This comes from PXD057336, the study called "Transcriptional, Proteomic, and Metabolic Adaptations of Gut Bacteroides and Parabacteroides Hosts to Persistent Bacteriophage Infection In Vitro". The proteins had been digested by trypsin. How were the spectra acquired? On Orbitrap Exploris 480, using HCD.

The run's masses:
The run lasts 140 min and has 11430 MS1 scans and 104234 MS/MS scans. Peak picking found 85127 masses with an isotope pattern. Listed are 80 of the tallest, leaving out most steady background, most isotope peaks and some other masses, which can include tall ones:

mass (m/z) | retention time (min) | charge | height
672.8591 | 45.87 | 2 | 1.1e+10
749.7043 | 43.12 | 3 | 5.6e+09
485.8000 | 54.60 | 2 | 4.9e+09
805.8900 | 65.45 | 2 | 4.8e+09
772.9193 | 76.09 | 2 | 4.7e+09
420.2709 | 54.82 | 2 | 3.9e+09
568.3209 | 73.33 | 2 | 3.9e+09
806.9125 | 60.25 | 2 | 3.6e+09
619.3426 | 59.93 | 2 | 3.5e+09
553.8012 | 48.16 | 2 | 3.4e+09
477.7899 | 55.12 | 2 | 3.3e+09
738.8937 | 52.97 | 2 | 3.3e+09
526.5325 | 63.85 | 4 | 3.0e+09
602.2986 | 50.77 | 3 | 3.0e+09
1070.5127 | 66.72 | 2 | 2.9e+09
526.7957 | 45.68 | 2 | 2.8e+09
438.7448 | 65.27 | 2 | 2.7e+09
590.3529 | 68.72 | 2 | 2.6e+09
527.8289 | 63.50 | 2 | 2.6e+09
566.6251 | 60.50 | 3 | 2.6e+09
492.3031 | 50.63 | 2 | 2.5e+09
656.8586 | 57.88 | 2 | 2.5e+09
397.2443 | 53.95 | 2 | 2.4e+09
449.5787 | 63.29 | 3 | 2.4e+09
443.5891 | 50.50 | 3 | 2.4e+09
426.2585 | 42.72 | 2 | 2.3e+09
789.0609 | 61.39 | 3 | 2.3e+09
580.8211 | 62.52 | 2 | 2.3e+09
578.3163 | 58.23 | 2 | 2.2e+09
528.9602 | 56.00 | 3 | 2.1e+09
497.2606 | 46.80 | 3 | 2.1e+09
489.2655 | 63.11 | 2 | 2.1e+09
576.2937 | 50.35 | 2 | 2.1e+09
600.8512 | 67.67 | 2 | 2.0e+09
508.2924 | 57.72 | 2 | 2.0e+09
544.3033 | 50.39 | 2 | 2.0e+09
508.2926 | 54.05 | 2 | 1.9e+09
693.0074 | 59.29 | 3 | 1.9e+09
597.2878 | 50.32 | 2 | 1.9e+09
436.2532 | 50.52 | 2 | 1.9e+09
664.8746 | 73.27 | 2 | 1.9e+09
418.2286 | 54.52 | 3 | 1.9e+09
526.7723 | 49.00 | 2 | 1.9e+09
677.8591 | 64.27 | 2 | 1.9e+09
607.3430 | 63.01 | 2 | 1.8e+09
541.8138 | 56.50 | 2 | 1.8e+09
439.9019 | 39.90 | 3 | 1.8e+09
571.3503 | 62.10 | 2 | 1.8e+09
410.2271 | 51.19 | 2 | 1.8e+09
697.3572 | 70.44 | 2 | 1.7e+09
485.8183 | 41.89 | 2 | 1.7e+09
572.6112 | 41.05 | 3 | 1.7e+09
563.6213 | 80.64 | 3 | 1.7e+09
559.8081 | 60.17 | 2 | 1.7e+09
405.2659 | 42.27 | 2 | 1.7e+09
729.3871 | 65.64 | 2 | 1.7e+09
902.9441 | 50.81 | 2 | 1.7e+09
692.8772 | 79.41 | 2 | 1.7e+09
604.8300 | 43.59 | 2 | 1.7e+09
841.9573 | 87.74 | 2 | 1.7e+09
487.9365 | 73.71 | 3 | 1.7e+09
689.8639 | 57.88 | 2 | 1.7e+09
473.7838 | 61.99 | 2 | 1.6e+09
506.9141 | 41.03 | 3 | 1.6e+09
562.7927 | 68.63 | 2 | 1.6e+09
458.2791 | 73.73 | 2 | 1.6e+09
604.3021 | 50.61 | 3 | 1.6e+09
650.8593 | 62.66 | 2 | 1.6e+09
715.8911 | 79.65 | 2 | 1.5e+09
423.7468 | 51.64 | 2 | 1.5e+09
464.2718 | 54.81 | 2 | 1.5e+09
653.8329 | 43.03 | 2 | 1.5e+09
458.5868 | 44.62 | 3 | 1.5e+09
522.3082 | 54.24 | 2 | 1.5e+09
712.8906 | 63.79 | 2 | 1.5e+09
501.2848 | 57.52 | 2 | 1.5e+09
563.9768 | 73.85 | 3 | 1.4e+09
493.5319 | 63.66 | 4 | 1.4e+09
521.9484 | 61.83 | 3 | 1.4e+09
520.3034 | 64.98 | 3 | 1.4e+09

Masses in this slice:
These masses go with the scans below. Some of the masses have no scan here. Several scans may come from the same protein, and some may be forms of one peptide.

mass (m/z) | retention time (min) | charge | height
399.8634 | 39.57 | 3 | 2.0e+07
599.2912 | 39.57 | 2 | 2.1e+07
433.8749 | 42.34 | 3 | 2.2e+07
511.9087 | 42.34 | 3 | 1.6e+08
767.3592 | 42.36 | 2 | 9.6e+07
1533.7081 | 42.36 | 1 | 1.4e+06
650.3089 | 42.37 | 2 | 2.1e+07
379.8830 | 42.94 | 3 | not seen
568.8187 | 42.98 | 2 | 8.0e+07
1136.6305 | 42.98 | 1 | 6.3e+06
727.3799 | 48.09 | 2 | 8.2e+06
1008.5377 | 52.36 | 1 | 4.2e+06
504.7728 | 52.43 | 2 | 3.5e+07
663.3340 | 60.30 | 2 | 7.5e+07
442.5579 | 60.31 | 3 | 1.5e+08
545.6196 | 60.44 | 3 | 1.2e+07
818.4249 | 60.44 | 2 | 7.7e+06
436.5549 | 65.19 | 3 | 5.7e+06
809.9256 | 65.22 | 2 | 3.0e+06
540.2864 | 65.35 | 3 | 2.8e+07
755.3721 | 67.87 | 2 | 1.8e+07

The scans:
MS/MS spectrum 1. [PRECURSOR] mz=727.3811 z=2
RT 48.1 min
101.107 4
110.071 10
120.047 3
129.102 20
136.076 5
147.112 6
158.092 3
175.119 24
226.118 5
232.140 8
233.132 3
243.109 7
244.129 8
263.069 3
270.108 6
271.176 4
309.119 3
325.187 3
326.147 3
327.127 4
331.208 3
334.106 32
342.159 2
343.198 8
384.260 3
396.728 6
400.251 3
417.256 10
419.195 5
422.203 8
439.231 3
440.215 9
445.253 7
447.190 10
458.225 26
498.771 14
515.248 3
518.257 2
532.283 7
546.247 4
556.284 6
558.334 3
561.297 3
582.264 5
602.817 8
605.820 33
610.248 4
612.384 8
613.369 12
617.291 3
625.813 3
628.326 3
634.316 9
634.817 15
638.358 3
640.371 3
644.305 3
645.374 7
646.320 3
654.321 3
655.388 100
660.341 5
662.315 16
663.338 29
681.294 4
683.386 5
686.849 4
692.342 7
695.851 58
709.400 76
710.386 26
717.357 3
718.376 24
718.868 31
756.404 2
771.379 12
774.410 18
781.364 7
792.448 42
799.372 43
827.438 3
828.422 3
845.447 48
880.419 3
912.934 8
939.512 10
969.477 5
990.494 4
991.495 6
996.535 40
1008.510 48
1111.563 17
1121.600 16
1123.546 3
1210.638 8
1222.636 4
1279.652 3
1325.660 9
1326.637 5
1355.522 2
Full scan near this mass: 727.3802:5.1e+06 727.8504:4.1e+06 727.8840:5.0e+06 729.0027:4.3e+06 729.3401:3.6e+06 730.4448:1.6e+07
Interpretation: KDVDGFHPINVGR
Confidence in the match: near certain
From: Bifunctional protein FolD (folD, A0A3E4KY90, Bacteroides intestinalis)
Annotated peaks: 101.107 is a1 | 110.071 is immonium H | 158.092 is y1-NH3 | 175.119 is y1 | 226.118 is b2-H2O | 232.140 is y2 | 244.129 is b2 | 325.187 is b3-H2O | 331.208 is y3 | 342.159 is int. GFH | 343.198 is b3 | 396.728 is y7^2 | 419.195 is int. VDGF | 440.215 is b4-H2O | 445.253 is y4 | 458.225 is b4 | 498.771 is y9^2 | 515.248 is b5 | 556.284 is y10^2 | 558.334 is y5 | 605.820 is y11^2 | 634.316 is a6 | 638.358 is y6-NH3 | 644.305 is b6-H2O | 654.321 is y12-H2O^2 | 655.388 is y6 | 662.315 is b6 | 663.338 is y12^2 | 718.376 is precursor-H2O^2 | 718.868 is precursor-NH3^2 | 771.379 is a7 | 781.364 is b7-H2O | 792.448 is y7 | 799.372 is b7 | 939.512 is y8 | 991.495 is b9-H2O | 996.535 is y9 | 1111.563 is y10 | 1123.546 is b10 | 1210.638 is y11 | 1279.652 is b12 | 1325.660 is y12
Further peaks fit a co-eluting peptide: ADM[Oxidation]LYAEIDRNK (2+, m/z 727.85): 147.112 is y1 | 334.106 is b3 | 417.256 is y3 | 447.190 is b4 | 532.283 is y4 | 681.294 is b6 | 774.410 is y6 | 845.447 is y7 | 1008.510 is y8 | 1121.600 is y9

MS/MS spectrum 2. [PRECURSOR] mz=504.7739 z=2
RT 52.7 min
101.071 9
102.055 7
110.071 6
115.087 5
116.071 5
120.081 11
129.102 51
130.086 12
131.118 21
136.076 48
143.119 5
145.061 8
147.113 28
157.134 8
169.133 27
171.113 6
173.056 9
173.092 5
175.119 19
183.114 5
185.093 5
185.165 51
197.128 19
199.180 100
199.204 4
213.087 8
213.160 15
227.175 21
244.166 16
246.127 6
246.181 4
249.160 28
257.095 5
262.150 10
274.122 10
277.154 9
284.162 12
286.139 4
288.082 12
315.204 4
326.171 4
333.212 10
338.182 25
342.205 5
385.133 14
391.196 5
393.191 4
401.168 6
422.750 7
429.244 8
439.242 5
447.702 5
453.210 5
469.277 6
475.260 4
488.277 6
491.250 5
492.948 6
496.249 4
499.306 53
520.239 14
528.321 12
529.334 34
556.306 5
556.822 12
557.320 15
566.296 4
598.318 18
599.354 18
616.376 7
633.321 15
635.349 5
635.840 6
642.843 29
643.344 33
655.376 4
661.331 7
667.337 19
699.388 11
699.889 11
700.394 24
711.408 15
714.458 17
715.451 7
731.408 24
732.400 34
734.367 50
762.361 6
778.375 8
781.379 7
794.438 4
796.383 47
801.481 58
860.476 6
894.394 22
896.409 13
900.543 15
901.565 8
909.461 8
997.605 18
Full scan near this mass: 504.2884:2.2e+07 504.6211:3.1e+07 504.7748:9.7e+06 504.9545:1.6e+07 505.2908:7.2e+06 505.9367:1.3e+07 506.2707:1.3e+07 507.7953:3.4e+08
Interpretation: VIETIDYR
Confidence in the match: near certain
From: Bifunctional protein FolD (folD, A0A3E4KY90, Bacteroides intestinalis)
Annotated peaks: 102.055 is immonium E | 136.076 is immonium Y | 175.119 is y1 | 185.165 is a2 | 213.160 is b2 | 338.182 is y2 | 342.205 is b3 | 453.210 is y3 | 566.296 is y4 | 667.337 is y5 | 778.375 is y6-H2O | 796.383 is y6 | 909.461 is y7
Further peaks fit a co-eluting peptide: SGLKPDITTAVNAPK (3+, m/z 504.62): 145.061 is b2 | 147.113 is y1 | 244.166 is y2 | 315.204 is y3 | 429.244 is y4 | 598.318 is b6 | 599.354 is y6 | 711.408 is b7

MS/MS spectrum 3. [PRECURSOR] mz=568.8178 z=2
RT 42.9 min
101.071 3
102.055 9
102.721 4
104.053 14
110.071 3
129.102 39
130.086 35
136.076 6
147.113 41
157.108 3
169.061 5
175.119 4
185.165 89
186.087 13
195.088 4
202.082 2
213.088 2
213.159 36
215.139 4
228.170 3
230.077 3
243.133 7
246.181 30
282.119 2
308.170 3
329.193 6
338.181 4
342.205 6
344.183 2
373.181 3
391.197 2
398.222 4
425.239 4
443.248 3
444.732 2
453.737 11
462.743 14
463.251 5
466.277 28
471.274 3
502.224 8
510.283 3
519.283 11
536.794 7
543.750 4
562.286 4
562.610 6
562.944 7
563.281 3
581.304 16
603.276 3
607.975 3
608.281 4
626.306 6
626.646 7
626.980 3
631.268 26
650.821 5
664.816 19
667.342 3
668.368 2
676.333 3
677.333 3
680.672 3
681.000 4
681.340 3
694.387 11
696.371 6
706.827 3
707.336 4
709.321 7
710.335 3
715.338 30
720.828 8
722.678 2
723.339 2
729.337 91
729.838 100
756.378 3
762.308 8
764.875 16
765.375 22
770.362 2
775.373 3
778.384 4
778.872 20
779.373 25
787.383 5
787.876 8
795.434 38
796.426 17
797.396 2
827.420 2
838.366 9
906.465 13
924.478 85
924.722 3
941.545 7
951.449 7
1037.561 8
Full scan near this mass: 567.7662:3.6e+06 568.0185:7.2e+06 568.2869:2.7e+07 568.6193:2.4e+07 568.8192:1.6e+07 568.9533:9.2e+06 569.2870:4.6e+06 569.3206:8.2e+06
Against scan 2, this peptide measures about 128.09 Da heavier. Recurring here: scan 2's b2 and b3. Moved by the same mass: scan 2's y2 to 466.277 (y3 here), y3 to 581.304 (y4 here), y4 to 694.387 (y5 here), y5 to 795.434 (y6 here), y6 to 924.478 (y7 here).
Interpretation: VIETIDYRK
Confidence in the match: near certain
From: Bifunctional protein FolD (folD, A0A3E4KY90, Bacteroides intestinalis)
Annotated peaks: 102.055 is immonium E | 129.102 is y1-H2O | 130.086 is y1-NH3 | 136.076 is immonium Y | 147.113 is y1 | 185.165 is a2 | 213.159 is b2 | 342.205 is b3 | 344.183 is int. IET | 398.222 is y6^2 | 425.239 is b4-H2O | 443.248 is b4 | 453.737 is y7-H2O^2 | 462.743 is y7^2 | 466.277 is y3 | 510.283 is y8-H2O^2 | 519.283 is y8^2 | 581.304 is y4 | 694.387 is y5 | 795.434 is y6 | 906.465 is y7-H2O | 924.478 is y7 | 1037.561 is y8
Further peaks fit a co-eluting peptide: RSEEEMPARIEEVK (3+, m/z 568.28): 246.181 is y2 | 373.181 is b3 | 502.224 is b4 | 631.268 is b5 | 762.308 is b6 | 941.545 is y8

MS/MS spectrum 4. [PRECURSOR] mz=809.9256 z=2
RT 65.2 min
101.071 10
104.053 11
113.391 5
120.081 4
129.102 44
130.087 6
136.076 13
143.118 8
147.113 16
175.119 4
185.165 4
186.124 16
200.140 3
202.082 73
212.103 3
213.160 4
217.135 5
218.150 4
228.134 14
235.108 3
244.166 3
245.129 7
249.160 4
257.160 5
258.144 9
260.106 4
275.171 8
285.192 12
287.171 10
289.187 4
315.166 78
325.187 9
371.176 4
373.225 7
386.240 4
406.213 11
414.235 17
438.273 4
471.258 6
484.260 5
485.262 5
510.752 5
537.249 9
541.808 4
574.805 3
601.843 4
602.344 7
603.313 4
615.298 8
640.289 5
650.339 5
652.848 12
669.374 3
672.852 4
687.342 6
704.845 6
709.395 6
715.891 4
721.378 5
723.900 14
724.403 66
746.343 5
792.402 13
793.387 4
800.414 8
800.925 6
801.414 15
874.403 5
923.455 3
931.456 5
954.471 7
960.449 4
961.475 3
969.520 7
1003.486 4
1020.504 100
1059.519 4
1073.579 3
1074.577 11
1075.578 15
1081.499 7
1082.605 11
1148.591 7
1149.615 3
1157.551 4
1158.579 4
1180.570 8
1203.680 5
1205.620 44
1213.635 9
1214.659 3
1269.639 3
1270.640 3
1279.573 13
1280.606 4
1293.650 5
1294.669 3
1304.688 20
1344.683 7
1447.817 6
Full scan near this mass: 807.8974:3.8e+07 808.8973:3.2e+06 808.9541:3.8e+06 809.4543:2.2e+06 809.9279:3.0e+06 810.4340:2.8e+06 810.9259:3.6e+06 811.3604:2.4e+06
Interpretation: SNIVGKPMAALMMQK
Confidence in the match: near certain
From: Bifunctional protein FolD (folD, A0A3E4KY90, Bacteroides intestinalis)
Annotated peaks: 101.071 is immonium Q | 104.053 is immonium M | 129.102 is y1-H2O | 130.087 is y1-NH3 | 147.113 is y1 | 185.165 is int. IV-CO | 186.124 is int. GK | 200.140 is int. NI-CO | 202.082 is b2 | 213.160 is int. IV | 228.134 is int. NI | 257.160 is y2-H2O | 258.144 is y2-NH3 | 260.106 is int. MQ | 275.171 is y2 | 285.192 is int. VGK | 287.171 is a3 | 315.166 is b3 | 371.176 is int. PMAA | 386.240 is a4 | 406.213 is y3 | 414.235 is b4 | 471.258 is b5 | 484.260 is int. PMAAL | 485.262 is b10^2 | 510.752 is y9^2 | 537.249 is y4 | 541.808 is b11^2 | 574.805 is y10^2 | 603.313 is y11^2 | 615.298 is int. PMAALM | 650.339 is y5 | 652.848 is y12^2 | 672.852 is b13^2 | 709.395 is y13^2 | 721.378 is y6 | 792.402 is y7 | 800.925 is precursor-H2O^2 | 801.414 is precursor-NH3^2 | 923.455 is y8 | 969.520 is b10 | 1003.486 is y9-NH3 | 1020.504 is y9 | 1082.605 is b11 | 1148.591 is y10 | 1205.620 is y11 | 1213.635 is b12 | 1304.688 is y12 | 1344.683 is b13

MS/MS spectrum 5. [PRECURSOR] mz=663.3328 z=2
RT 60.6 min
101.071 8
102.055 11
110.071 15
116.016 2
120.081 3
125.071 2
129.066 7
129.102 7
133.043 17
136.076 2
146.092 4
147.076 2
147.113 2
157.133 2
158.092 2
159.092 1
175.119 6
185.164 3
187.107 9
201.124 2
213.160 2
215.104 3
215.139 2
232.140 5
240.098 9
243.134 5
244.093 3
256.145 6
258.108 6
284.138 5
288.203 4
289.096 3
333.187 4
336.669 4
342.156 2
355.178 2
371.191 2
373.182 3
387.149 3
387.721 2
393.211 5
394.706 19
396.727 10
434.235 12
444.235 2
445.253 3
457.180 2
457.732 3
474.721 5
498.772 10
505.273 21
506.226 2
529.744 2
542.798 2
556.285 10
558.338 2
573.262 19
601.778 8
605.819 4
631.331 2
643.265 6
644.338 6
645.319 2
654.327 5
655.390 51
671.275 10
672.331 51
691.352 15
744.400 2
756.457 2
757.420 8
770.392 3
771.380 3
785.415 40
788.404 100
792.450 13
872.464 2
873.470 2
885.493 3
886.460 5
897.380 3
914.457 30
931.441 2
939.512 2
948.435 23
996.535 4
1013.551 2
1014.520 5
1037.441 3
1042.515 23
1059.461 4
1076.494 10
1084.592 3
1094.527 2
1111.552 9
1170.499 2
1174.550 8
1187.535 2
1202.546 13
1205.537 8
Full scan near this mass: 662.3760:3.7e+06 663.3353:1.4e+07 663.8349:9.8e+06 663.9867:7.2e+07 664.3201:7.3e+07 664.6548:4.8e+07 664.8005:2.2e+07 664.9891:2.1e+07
Against scan 1, the neutral mass is about 128.10 Da lighter. Shared peaks include scan 1's y7, y7^2, y8, y9, y9^2, y10, y10^2 and y11^2. Shifted by that mass: scan 1's b3 to 215.104 (b2 here), b5 to 387.149 (b4 here), b7 to 671.275 (b6 here).
Interpretation: DVDGFHPINVGR
Confidence in the match: near certain
From: Bifunctional protein FolD (folD, A0A3E4KY90, Bacteroides intestinalis)
Annotated peaks: 110.071 is immonium H | 120.081 is immonium F | 158.092 is y1-NH3 | 175.119 is y1 | 187.107 is a2 | 215.104 is b2 | 232.140 is y2 | 342.156 is int. GFH | 387.149 is b4 | 396.727 is y7^2 | 445.253 is y4 | 457.180 is int. DGFH | 498.772 is y9^2 | 556.285 is y10^2 | 558.338 is y5 | 605.819 is y11^2 | 654.327 is precursor-H2O^2 | 655.390 is y6 | 671.275 is b6 | 792.450 is y7 | 939.512 is y8 | 996.535 is y9 | 1094.527 is b10 | 1111.552 is y10
Further peaks fit a co-eluting peptide: RTDAEVIEQC[Carbamidomethyl]PWATTGR (3+, m/z 663.98): 333.187 is y3 | 373.182 is b3 | 434.235 is y4 | 505.273 is y5 | 573.262 is b5 | 672.331 is b6 | 691.352 is y6 | 785.415 is b7 | 788.404 is y7 | 914.457 is b8 | 948.435 is y8 | 1042.515 is b9 | 1076.494 is y9 | 1202.546 is b10 | 1205.537 is y10

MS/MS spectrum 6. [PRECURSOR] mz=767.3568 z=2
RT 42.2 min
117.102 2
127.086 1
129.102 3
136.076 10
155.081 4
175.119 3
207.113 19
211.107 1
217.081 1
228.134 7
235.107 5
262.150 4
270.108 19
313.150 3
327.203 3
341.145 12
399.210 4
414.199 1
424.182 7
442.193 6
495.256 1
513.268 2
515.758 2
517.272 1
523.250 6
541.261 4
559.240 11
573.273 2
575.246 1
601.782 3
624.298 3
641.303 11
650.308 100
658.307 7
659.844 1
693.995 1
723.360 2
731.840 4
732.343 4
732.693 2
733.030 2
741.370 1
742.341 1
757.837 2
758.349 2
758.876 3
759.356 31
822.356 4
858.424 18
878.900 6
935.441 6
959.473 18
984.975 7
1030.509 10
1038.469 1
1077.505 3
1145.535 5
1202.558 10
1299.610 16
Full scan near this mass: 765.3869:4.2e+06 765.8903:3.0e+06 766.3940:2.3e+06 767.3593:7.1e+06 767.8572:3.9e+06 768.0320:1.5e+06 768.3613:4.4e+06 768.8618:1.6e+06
Interpretation: AYPGDATVTVC[Carbamidomethyl]HSR
Confidence in the match: near certain
From: Bifunctional protein FolD (folD, A0A3E4KY90, Bacteroides intestinalis)
Annotated peaks: 127.086 is int. PG-CO | 136.076 is immonium Y | 155.081 is int. PG | 175.119 is y1 | 207.113 is a2 | 235.107 is b2 | 262.150 is y2 | 270.108 is int. PGD | 341.145 is int. PGDA | 399.210 is y3 | 442.193 is int. PGDAT | 515.758 is y9^2 | 541.261 is int. PGDATV | 559.240 is y4 | 573.273 is y10^2 | 575.246 is b6 | 601.782 is y11^2 | 641.303 is y12-H2O^2 | 650.308 is y12^2 | 658.307 is y5 | 731.840 is y13^2 | 732.343 is y13^2 M+1 | 758.349 is precursor-H2O^2 | 759.356 is y6 | 858.424 is y7 | 959.473 is y8 | 1030.509 is y9 | 1145.535 is y10 | 1202.558 is y11 | 1299.610 is y12

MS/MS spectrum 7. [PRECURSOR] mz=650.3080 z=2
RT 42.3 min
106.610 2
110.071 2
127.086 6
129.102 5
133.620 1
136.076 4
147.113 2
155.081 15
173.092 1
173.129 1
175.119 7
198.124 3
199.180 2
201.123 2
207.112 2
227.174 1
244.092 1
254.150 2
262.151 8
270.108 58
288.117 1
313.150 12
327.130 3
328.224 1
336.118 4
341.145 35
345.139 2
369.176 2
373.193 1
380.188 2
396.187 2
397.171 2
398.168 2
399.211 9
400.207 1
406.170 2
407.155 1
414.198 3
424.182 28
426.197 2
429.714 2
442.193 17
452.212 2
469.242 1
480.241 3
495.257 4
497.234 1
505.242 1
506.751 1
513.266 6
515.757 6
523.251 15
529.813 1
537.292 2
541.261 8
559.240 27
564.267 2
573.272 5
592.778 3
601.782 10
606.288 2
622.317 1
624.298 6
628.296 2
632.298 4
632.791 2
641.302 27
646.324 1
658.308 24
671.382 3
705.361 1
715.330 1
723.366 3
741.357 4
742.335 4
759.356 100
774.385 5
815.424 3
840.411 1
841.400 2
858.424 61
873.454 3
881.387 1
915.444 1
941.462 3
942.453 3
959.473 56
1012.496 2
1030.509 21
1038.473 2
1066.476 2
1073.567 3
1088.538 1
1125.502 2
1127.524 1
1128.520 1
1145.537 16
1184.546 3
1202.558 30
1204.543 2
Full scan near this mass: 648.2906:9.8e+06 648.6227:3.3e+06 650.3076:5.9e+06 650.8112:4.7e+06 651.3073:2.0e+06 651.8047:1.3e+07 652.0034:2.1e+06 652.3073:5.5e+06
Compared with scan 6, the neutral mass is about 234.10 Da lighter. The two peak together, so the shorter may have broken off the longer in the ion source. Shared peaks include scan 6's y7, y8, y9, y9^2, y10, y10^2, y11 and y11^2. Shifted by that mass: scan 6's b6 to 341.145 (b4 here).
Interpretation: PGDATVTVC[Carbamidomethyl]HSR
Confidence in the match: near certain
From: Bifunctional protein FolD (folD, A0A3E4KY90, Bacteroides intestinalis)
Annotated peaks: 110.071 is immonium H | 127.086 is a2 | 155.081 is b2 | 173.092 is int. AT | 173.129 is int. TV-CO | 175.119 is y1 | 201.123 is int. TV | 244.092 is int. GDA | 262.151 is y2 | 270.108 is b3 | 288.117 is int. DAT | 313.150 is a4 | 341.145 is b4 | 345.139 is int. GDAT | 399.211 is y3 | 414.198 is a5 | 424.182 is b5-H2O | 429.714 is y7^2 | 442.193 is b5 | 480.241 is y8^2 | 506.751 is y9-H2O^2 | 513.266 is a6 | 515.757 is y9^2 | 523.251 is b6-H2O | 541.261 is b6 | 559.240 is y4 | 564.267 is y10-H2O^2 | 573.272 is y10^2 | 592.778 is y11-H2O^2 | 601.782 is y11^2 | 624.298 is b7-H2O | 641.302 is precursor-H2O^2 | 658.308 is y5 | 723.366 is b8-H2O | 742.335 is y6-NH3 | 759.356 is y6 | 840.411 is y7-H2O | 841.400 is y7-NH3 | 858.424 is y7 | 941.462 is y8-H2O | 942.453 is y8-NH3 | 959.473 is y8 | 1012.496 is y9-H2O | 1030.509 is y9 | 1038.473 is b10 | 1125.502 is b11 | 1127.524 is y10-H2O | 1128.520 is y10-H2O M+1 | 1145.537 is y10 | 1184.546 is y11-H2O | 1202.558 is y11

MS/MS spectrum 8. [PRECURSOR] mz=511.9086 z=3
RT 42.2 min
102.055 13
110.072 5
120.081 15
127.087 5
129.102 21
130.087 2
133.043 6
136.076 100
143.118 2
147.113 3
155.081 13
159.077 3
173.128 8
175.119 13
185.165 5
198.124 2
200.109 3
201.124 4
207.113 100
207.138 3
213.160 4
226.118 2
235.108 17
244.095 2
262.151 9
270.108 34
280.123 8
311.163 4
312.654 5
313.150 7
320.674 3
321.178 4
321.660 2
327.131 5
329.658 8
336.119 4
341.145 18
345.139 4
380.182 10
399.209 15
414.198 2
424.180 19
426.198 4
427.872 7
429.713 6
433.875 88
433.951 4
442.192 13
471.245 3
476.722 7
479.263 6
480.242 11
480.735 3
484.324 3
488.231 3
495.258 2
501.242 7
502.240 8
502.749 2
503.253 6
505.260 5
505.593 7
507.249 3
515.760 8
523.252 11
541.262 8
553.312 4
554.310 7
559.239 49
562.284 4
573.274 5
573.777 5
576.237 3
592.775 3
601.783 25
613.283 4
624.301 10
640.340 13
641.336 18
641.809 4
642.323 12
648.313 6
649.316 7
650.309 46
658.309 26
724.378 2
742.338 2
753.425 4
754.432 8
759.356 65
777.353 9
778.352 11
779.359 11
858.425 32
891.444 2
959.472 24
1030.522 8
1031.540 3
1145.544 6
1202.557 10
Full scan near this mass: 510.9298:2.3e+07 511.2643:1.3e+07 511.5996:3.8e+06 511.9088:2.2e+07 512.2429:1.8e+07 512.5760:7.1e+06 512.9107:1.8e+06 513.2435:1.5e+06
The same neutral mass as scan 6, at another charge and at about the same time. The peaks in common include that scan's y7, y8, y9^2, y10, y10^2, y11, y11^2 and y12^2.
Interpretation: AYPGDATVTVC[Carbamidomethyl]HSR
Confidence in the match: near certain
From: Bifunctional protein FolD (folD, A0A3E4KY90, Bacteroides intestinalis)
Annotated peaks: 110.072 is immonium H | 127.087 is int. PG-CO | 133.043 is immonium C(cam) | 136.076 is immonium Y | 155.081 is int. PG | 173.128 is int. TV-CO | 175.119 is y1 | 200.109 is y3^2 | 201.124 is int. TV | 207.113 is a2 | 235.108 is b2 | 244.095 is int. GDA | 262.151 is y2 | 270.108 is int. PGD | 280.123 is y4^2 | 329.658 is y5^2 | 341.145 is int. PGDA | 345.139 is int. GDAT | 380.182 is y6^2 | 399.209 is y3 | 429.713 is y7^2 | 433.875 is y12^3 | 442.192 is int. PGDAT | 480.242 is y8^2 | 488.231 is y13^3 | 507.249 is y9-NH3^2 | 515.760 is y9^2 | 541.262 is int. PGDATV | 559.239 is y4 | 573.274 is y10^2 | 573.777 is y10^2 M+1 | 592.775 is y11-H2O^2 | 601.783 is y11^2 | 650.309 is y12^2 | 658.309 is y5 | 759.356 is y6 | 858.425 is y7 | 959.472 is y8 | 1145.544 is y10 | 1202.557 is y11
Further peaks fit a co-eluting peptide: SREQFELSSYKR (3+, m/z 510.59): 501.242 is b4 | 553.312 is y4 | 640.340 is y5 | 648.313 is b5 | 753.425 is y6 | 777.353 is b6

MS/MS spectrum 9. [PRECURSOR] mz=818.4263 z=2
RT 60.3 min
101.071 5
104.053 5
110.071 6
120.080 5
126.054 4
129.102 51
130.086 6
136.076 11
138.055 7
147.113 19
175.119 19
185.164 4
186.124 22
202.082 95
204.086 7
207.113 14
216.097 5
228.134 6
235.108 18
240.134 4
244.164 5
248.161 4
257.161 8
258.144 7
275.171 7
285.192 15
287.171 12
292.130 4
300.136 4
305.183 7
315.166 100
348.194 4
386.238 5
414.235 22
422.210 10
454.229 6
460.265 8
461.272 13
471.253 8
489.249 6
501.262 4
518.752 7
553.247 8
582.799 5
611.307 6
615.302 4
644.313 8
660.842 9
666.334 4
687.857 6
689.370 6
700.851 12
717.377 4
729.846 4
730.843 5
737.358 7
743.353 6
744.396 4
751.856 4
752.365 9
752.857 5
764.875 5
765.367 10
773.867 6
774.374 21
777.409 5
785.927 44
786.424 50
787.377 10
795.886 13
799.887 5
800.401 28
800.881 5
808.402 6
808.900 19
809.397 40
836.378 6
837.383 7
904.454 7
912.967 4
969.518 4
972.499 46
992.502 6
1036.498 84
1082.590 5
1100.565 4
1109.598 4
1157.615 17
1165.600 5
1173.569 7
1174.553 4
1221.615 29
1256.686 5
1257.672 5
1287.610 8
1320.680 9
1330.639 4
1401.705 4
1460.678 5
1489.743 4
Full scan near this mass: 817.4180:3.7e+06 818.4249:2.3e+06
Interpretation: SNIVGKPMAALMM[Oxidation]QK with an M+1 precursor
Confidence in the match: very likely
Alternatives: SNIVGKPMAALM[Oxidation]MQK with an M+1 precursor (long shot)
From: Bifunctional protein FolD (folD, A0A3E4KY90, Bacteroides intestinalis)
Annotated peaks for the first candidate: 101.071 is immonium Q | 104.053 is immonium M | 129.102 is y1-H2O | 130.086 is y1-NH3 | 147.113 is y1 | 186.124 is int. GK | 202.082 is b2 | 228.134 is int. NI | 257.161 is y2-H2O | 258.144 is y2-NH3 | 275.171 is y2 | 285.192 is int. VGK | 287.171 is a3 | 300.136 is int. PMA | 315.166 is b3 | 386.238 is a4 | 414.235 is b4 | 422.210 is y3 | 454.229 is b5-NH3 | 471.253 is b5 | 489.249 is y4-CH4SO | 518.752 is y9^2 | 553.247 is y4 | 582.799 is y10^2 | 611.307 is y11^2 | 615.302 is int. PMAALM | 660.842 is y12^2 | 666.334 is y5 | 785.927 is precursor-CH4SO^2 | 786.424 is precursor-CH4SO^2 M+1 | 808.402 is y7 | 969.518 is b10 | 972.499 is y9-CH4SO | 1036.498 is y9 | 1157.615 is y11-CH4SO | 1221.615 is y11 | 1256.686 is y12-CH4SO | 1320.680 is y12

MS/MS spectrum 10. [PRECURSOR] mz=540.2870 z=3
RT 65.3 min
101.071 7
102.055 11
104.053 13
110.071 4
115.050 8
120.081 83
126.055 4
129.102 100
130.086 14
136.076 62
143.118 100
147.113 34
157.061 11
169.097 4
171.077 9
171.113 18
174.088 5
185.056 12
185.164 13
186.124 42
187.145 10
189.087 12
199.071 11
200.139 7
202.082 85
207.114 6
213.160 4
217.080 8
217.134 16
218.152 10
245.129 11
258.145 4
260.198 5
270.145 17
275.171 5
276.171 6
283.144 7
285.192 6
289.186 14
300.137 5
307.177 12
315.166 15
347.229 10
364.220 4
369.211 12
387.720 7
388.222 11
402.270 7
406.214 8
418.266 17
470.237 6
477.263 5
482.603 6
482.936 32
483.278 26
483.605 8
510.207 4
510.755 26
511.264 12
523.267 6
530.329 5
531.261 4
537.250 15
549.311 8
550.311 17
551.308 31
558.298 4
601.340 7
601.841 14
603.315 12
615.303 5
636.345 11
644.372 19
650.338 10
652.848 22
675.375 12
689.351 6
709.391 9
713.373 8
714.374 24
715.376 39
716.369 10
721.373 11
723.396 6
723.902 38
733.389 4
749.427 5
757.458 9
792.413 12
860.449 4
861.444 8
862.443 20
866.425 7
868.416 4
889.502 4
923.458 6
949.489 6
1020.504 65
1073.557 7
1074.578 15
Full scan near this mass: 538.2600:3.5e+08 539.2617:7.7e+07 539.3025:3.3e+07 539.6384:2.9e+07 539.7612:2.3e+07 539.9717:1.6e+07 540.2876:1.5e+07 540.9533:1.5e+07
The same neutral mass as scan 4, at another charge and at about the same time. Recurring here: scan 4's y6, y7, y8, y9, y9^2, y11^2, y12^2 and y13^2.
Interpretation: SNIVGKPMAALMMQK
Confidence in the match: near certain
From: Bifunctional protein FolD (folD, A0A3E4KY90, Bacteroides intestinalis)
Annotated peaks: 101.071 is immonium Q | 104.053 is immonium M | 129.102 is y1-H2O | 130.086 is y1-NH3 | 147.113 is y1 | 174.088 is a2 | 185.056 is b2-NH3 | 202.082 is b2 | 258.145 is y2-NH3 | 275.171 is y2 | 285.192 is int. VGK | 300.137 is int. PMA | 315.166 is b3 | 406.214 is y3 | 510.755 is y9^2 | 537.250 is y4 | 603.315 is y11^2 | 615.303 is int. PMAALM | 650.338 is y5 | 652.848 is y12^2 | 709.391 is y13^2 | 721.373 is y6 | 792.413 is y7 | 923.458 is y8 | 1020.504 is y9
Further peaks fit a co-eluting peptide: GIPFKGQMLNQIAAK (3+, m/z 539.30): 171.113 is b2 | 289.186 is y3 | 402.270 is y4 | 530.329 is y5 | 644.372 is y6 | 757.458 is y7

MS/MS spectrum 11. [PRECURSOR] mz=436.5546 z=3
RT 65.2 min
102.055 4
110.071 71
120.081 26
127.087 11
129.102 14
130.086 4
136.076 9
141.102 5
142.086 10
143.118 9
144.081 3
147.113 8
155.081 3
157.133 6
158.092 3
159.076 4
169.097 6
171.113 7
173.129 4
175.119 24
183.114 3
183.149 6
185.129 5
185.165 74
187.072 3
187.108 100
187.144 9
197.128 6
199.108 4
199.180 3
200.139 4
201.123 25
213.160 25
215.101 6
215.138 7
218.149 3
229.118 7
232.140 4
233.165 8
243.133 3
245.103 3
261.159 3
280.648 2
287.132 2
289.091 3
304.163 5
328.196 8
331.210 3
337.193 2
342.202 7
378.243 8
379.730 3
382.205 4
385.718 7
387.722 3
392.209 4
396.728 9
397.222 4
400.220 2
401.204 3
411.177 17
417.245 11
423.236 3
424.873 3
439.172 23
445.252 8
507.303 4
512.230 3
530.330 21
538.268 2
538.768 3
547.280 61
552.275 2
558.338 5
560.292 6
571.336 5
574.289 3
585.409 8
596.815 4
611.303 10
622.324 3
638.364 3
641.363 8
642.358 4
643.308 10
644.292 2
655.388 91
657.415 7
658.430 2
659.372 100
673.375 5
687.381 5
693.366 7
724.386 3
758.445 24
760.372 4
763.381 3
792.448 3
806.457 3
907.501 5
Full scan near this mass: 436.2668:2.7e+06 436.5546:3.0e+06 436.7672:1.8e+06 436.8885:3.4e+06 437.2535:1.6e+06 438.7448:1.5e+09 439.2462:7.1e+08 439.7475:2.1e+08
Compared with scan 5, the neutral mass is about 18.01 Da lighter. Shared peaks include scan 5's b2, y1, y2, y4, y5, y6, y7 and y7^2. Moved by the same mass, divided by the ion's charge: scan 5's y10^2 to 547.280, y11^2 to 596.815.
Interpretation: DVD[Dehydrated]GFHPINVGR
Confidence in the match: very likely
From: Bifunctional protein FolD (folD, A0A3E4KY90, Bacteroides intestinalis)
Annotated peaks: 110.071 is immonium H | 120.081 is immonium F | 158.092 is y1-NH3 | 175.119 is y1 | 187.108 is a2 | 215.101 is b2 | 232.140 is y2 | 328.196 is y6^2 | 331.210 is y3 | 396.728 is y7^2 | 439.172 is int. D[Dehydrated]GFH | 445.252 is y4 | 547.280 is y10^2 | 558.338 is y5 | 596.815 is y11^2 | 638.364 is y6-NH3 | 655.388 is y6 | 792.448 is y7

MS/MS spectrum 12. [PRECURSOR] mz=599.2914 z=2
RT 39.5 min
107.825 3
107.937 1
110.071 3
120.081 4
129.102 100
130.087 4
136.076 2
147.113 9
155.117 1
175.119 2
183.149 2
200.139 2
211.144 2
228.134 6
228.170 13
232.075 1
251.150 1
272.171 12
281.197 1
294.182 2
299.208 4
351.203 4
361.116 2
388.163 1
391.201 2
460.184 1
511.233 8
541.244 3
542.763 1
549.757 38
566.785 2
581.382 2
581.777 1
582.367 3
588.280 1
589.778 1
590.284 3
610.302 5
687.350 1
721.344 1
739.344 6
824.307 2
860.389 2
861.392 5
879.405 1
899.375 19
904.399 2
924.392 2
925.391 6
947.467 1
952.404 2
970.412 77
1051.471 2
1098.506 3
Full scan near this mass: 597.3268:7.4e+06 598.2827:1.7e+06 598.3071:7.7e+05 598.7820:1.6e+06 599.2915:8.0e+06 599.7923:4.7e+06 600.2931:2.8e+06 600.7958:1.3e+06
Interpretation: VKAC[Carbamidomethyl]EVC[Carbamidomethyl]GFK
Confidence in the match: near certain
From: Bifunctional protein FolD (folD, A0A3E4KY90, Bacteroides intestinalis)
Annotated peaks: 120.081 is immonium F | 129.102 is y1-H2O | 130.087 is y1-NH3 | 147.113 is y1 | 200.139 is int. KA | 211.144 is b2-NH3 | 228.170 is b2 | 232.075 is int. AC[Carbamidomethyl] | 281.197 is b3-H2O | 294.182 is y2 | 299.208 is b3 | 351.203 is y3 | 361.116 is int. AC[Carbamidomethyl]E | 460.184 is int. AC[Carbamidomethyl]EV | 511.233 is y4 | 541.244 is y9-NH3^2 | 549.757 is y9^2 | 588.280 is b5 | 590.284 is precursor-H2O^2 | 610.302 is y5 | 687.350 is b6 | 739.344 is y6 | 899.375 is y7 | 904.399 is b8 | 952.404 is y8-H2O | 970.412 is y8 | 1051.471 is b9 | 1098.506 is y9

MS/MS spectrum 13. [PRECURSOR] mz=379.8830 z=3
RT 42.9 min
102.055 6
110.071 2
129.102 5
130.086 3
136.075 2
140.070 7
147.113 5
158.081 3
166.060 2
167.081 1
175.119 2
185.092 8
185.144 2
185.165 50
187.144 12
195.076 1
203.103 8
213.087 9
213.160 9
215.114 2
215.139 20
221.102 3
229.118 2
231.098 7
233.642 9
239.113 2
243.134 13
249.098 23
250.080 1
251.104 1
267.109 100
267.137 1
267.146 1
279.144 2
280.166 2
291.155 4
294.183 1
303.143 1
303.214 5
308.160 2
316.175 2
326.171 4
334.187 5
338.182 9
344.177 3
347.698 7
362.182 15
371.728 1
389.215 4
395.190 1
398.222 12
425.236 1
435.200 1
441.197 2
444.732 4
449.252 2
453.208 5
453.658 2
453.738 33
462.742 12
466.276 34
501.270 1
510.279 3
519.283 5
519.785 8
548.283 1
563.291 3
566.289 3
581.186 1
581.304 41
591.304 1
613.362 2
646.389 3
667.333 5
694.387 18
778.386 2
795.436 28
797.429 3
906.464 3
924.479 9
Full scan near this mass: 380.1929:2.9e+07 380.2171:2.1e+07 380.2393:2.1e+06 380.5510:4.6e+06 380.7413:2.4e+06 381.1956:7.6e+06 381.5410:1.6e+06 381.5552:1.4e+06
Interpretation: VIETIDYRK with an M+1 precursor
Confidence in the match: near certain
From: Bifunctional protein FolD (folD, A0A3E4KY90, Bacteroides intestinalis)
Annotated peaks: 102.055 is immonium E | 129.102 is y1-H2O | 130.086 is y1-NH3 | 136.075 is immonium Y | 147.113 is y1 | 185.165 is a2 | 187.144 is int. TI-CO | 203.103 is int. ET-CO | 213.087 is int. ET-H2O | 213.160 is b2 | 215.139 is int. TI | 229.118 is int. ID | 231.098 is int. ET | 233.642 is y3^2 | 243.134 is int. IE | 291.155 is y4^2 | 303.214 is y2 | 347.698 is y5^2 | 389.215 is y6-H2O^2 | 398.222 is y6^2 | 425.236 is b4-H2O | 435.200 is int. DYR | 449.252 is y3-NH3 | 453.738 is y7-H2O^2 | 462.742 is y7^2 | 466.276 is y3 | 510.279 is y8-H2O^2 | 519.283 is y8^2 | 519.785 is y8^2 M+1 | 548.283 is int. IDYR | 563.291 is y4-H2O | 581.304 is y4 | 694.387 is y5 | 795.436 is y6 | 906.464 is y7-H2O | 924.479 is y7

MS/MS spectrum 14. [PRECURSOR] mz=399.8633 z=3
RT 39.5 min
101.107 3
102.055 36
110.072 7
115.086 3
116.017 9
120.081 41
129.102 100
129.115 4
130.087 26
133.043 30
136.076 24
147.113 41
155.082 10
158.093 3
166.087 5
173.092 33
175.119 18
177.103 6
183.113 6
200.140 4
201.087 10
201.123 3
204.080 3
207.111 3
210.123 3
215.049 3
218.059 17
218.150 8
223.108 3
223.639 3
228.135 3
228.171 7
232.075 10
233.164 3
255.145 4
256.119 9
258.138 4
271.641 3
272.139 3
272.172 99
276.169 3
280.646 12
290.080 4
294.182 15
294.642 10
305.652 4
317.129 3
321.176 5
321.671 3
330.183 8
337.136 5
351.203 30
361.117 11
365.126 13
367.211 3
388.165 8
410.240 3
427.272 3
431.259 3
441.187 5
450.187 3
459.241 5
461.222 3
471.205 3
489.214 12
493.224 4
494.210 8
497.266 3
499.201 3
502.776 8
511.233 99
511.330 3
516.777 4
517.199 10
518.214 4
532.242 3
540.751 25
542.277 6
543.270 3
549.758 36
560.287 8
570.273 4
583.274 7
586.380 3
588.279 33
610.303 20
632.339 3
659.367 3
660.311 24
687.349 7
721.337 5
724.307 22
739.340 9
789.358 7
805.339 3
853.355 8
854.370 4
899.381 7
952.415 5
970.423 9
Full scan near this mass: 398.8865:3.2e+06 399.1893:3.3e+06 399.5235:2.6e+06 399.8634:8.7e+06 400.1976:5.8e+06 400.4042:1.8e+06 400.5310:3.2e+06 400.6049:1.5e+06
The same neutral mass as scan 12, at another charge and at about the same time. Recurring here: that scan's y2, y3, y4, y5, y6, y7, y8 and y9^2.
Interpretation: VKAC[Carbamidomethyl]EVC[Carbamidomethyl]GFK
Confidence in the match: near certain
From: Bifunctional protein FolD (folD, A0A3E4KY90, Bacteroides intestinalis)
Annotated peaks: 101.107 is immonium K | 102.055 is immonium E | 120.081 is immonium F | 129.102 is y1-H2O | 130.087 is y1-NH3 | 133.043 is immonium C(cam) | 147.113 is y1 | 228.171 is b2 | 256.119 is y4^2 | 276.169 is y2-H2O | 294.182 is y2 | 294.642 is b5^2 | 305.652 is y5^2 | 317.129 is int. VC[Carbamidomethyl]G | 351.203 is y3 | 361.117 is int. AC[Carbamidomethyl]E | 365.126 is int. C[Carbamidomethyl]GF | 441.187 is y7-H2O^2 | 450.187 is y7^2 | 459.241 is b4 | 489.214 is int. KAC[Carbamidomethyl]E | 493.224 is y4-H2O | 494.210 is y4-NH3 | 511.233 is y4 | 540.751 is y9-H2O^2 | 549.758 is y9^2 | 560.287 is a5 | 570.273 is b5-H2O | 588.279 is b5 | 610.303 is y5 | 687.349 is b6 | 721.337 is y6-H2O | 739.340 is y6 | 899.381 is y7 | 952.415 is y8-H2O | 970.423 is y8

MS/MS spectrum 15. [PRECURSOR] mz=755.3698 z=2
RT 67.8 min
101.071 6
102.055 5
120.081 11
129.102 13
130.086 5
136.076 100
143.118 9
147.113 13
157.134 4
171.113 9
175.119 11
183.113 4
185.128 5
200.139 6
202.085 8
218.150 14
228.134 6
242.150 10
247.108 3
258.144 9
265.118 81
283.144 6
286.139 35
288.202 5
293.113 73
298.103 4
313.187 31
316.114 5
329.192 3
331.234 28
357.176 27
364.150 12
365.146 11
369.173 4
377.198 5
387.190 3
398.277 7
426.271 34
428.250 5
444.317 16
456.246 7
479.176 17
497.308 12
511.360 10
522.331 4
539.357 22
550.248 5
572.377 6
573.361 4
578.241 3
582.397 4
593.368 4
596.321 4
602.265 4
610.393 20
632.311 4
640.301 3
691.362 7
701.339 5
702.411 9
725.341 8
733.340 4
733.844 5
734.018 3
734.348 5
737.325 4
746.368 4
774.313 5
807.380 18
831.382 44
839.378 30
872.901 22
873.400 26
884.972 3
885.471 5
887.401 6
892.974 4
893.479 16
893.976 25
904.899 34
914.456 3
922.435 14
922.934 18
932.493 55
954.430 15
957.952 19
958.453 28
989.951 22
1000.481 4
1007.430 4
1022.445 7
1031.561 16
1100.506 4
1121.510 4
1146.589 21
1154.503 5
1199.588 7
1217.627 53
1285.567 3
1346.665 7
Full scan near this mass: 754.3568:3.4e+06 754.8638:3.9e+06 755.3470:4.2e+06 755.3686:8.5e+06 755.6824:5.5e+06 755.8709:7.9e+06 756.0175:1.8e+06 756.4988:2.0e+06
Interpretation: YEADVTEEELLAK
Confidence in the match: near certain
From: Bifunctional protein FolD (folD, A0A3E4KY90, Bacteroides intestinalis)
Annotated peaks: 102.055 is immonium E | 129.102 is y1-H2O | 130.086 is y1-NH3 | 136.076 is immonium Y | 147.113 is y1 | 200.139 is y2-H2O | 218.150 is y2 | 265.118 is a2 | 293.113 is b2 | 298.103 is int. EAD-H2O | 316.114 is int. EAD | 331.234 is y3 | 364.150 is b3 | 387.190 is int. ADVT | 444.317 is y4 | 479.176 is b4 | 550.248 is a5 | 573.361 is y5 | 578.241 is b5 | 746.368 is precursor-H2O^2 | 932.493 is y8 | 1031.561 is y9 | 1146.589 is y10 | 1217.627 is y11 | 1346.665 is y12
Further peaks fit a co-eluting peptide: DGIAVM[Oxidation]PDADRGAELTGSDMAR (3+, m/z 755.35): 175.119 is y1 | 286.139 is b3 | 357.176 is b4 | 377.198 is y3 | 456.246 is b5 | 737.325 is y7

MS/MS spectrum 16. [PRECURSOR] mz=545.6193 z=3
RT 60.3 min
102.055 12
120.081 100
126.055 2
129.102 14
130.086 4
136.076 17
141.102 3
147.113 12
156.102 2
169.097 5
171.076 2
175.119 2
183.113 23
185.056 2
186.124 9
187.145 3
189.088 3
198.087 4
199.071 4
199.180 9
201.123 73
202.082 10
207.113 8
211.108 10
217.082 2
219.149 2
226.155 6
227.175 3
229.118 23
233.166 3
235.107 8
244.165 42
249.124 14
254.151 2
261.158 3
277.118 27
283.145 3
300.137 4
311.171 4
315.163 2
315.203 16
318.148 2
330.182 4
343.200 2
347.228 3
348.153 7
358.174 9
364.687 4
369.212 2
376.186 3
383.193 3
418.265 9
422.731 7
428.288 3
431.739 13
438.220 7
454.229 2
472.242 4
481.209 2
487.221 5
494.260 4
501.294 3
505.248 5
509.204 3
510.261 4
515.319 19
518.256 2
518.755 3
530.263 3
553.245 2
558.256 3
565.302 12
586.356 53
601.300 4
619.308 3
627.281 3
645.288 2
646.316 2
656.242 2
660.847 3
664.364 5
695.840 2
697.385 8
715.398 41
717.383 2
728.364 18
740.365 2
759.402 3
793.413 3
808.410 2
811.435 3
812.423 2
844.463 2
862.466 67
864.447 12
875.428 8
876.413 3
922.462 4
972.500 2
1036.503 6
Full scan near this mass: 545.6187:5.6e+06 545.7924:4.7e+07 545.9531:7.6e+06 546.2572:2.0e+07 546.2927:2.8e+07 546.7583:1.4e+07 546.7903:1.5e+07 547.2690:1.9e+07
Relative to scan 10, the neutral mass is about 16.00 Da heavier. Recurring here: that scan's b2, b3 and y1. Shifted by that mass, divided by the ion's charge: scan 10's y4 to 553.245, y7 to 808.410, y9 to 1036.503, y9^2 to 518.755, y12^2 to 660.847.
Interpretation: SNIVGKPMAALM[Oxidation]MQK
Confidence in the match: toss-up
Alternatives: SNIVGKPMAALMM[Oxidation]QK (long shot)
From: Bifunctional protein FolD (folD, A0A3E4KY90, Bacteroides intestinalis)
Annotated peaks for the first candidate: 129.102 is y1-H2O | 130.086 is y1-NH3 | 147.113 is y1 | 185.056 is b2-NH3 | 202.082 is b2 | 315.163 is b3 | 454.229 is b5-NH3 | 518.755 is y9^2 | 553.245 is y4 | 660.847 is y12^2 | 717.383 is y13^2 | 808.410 is y7 | 972.500 is y9-CH4SO | 1036.503 is y9
Further peaks fit a co-eluting peptide: ESFYM[Oxidation]ASLK (2+, m/z 546.26): 217.082 is b2 | 347.228 is y3 | 418.265 is y4 | 565.302 is y5 | 728.364 is y6 | 875.428 is y7

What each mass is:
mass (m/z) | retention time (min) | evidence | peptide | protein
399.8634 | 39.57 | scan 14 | VKAC[Carbamidomethyl]EVC[Carbamidomethyl]GFK | folD
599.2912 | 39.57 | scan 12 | VKAC[Carbamidomethyl]EVC[Carbamidomethyl]GFK | folD
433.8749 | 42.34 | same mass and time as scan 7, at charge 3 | PGDATVTVC[Carbamidomethyl]HSR | folD
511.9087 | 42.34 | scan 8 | AYPGDATVTVC[Carbamidomethyl]HSR | folD
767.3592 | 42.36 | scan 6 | AYPGDATVTVC[Carbamidomethyl]HSR | folD
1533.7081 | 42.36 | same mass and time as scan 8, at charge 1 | AYPGDATVTVC[Carbamidomethyl]HSR | folD
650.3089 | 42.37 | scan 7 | PGDATVTVC[Carbamidomethyl]HSR | folD
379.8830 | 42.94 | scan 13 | VIETIDYRK with an M+1 precursor | folD
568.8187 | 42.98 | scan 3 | VIETIDYRK | folD
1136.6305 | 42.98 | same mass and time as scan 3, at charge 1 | VIETIDYRK | folD
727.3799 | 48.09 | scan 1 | KDVDGFHPINVGR | folD
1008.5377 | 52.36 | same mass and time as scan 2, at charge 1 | VIETIDYR | folD
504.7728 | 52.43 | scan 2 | VIETIDYR | folD
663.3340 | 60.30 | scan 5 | DVDGFHPINVGR | folD
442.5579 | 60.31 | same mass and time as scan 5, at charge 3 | DVDGFHPINVGR | folD
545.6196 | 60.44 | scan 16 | SNIVGKPMAALM[Oxidation]MQK (site uncertain) | folD
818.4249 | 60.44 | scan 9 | SNIVGKPMAALMM[Oxidation]QK with an M+1 precursor (site uncertain) | folD
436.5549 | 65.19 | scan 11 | DVD[Dehydrated]GFHPINVGR | folD
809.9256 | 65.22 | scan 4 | SNIVGKPMAALMMQK | folD
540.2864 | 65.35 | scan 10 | SNIVGKPMAALMMQK | folD
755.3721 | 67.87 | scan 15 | YEADVTEEELLAK | folD

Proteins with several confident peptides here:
- Scans 1, 2, 3, 4, 5, 6, 7, 8, 9, 10, 11, 12, 13, 14, 15 and 16: 9 peptides of Bifunctional protein FolD (folD, A0A3E4KY90, Bacteroides intestinalis). These scans cover residues 53-62, 68-80, 108-128 and 166-194 of its 293 residues.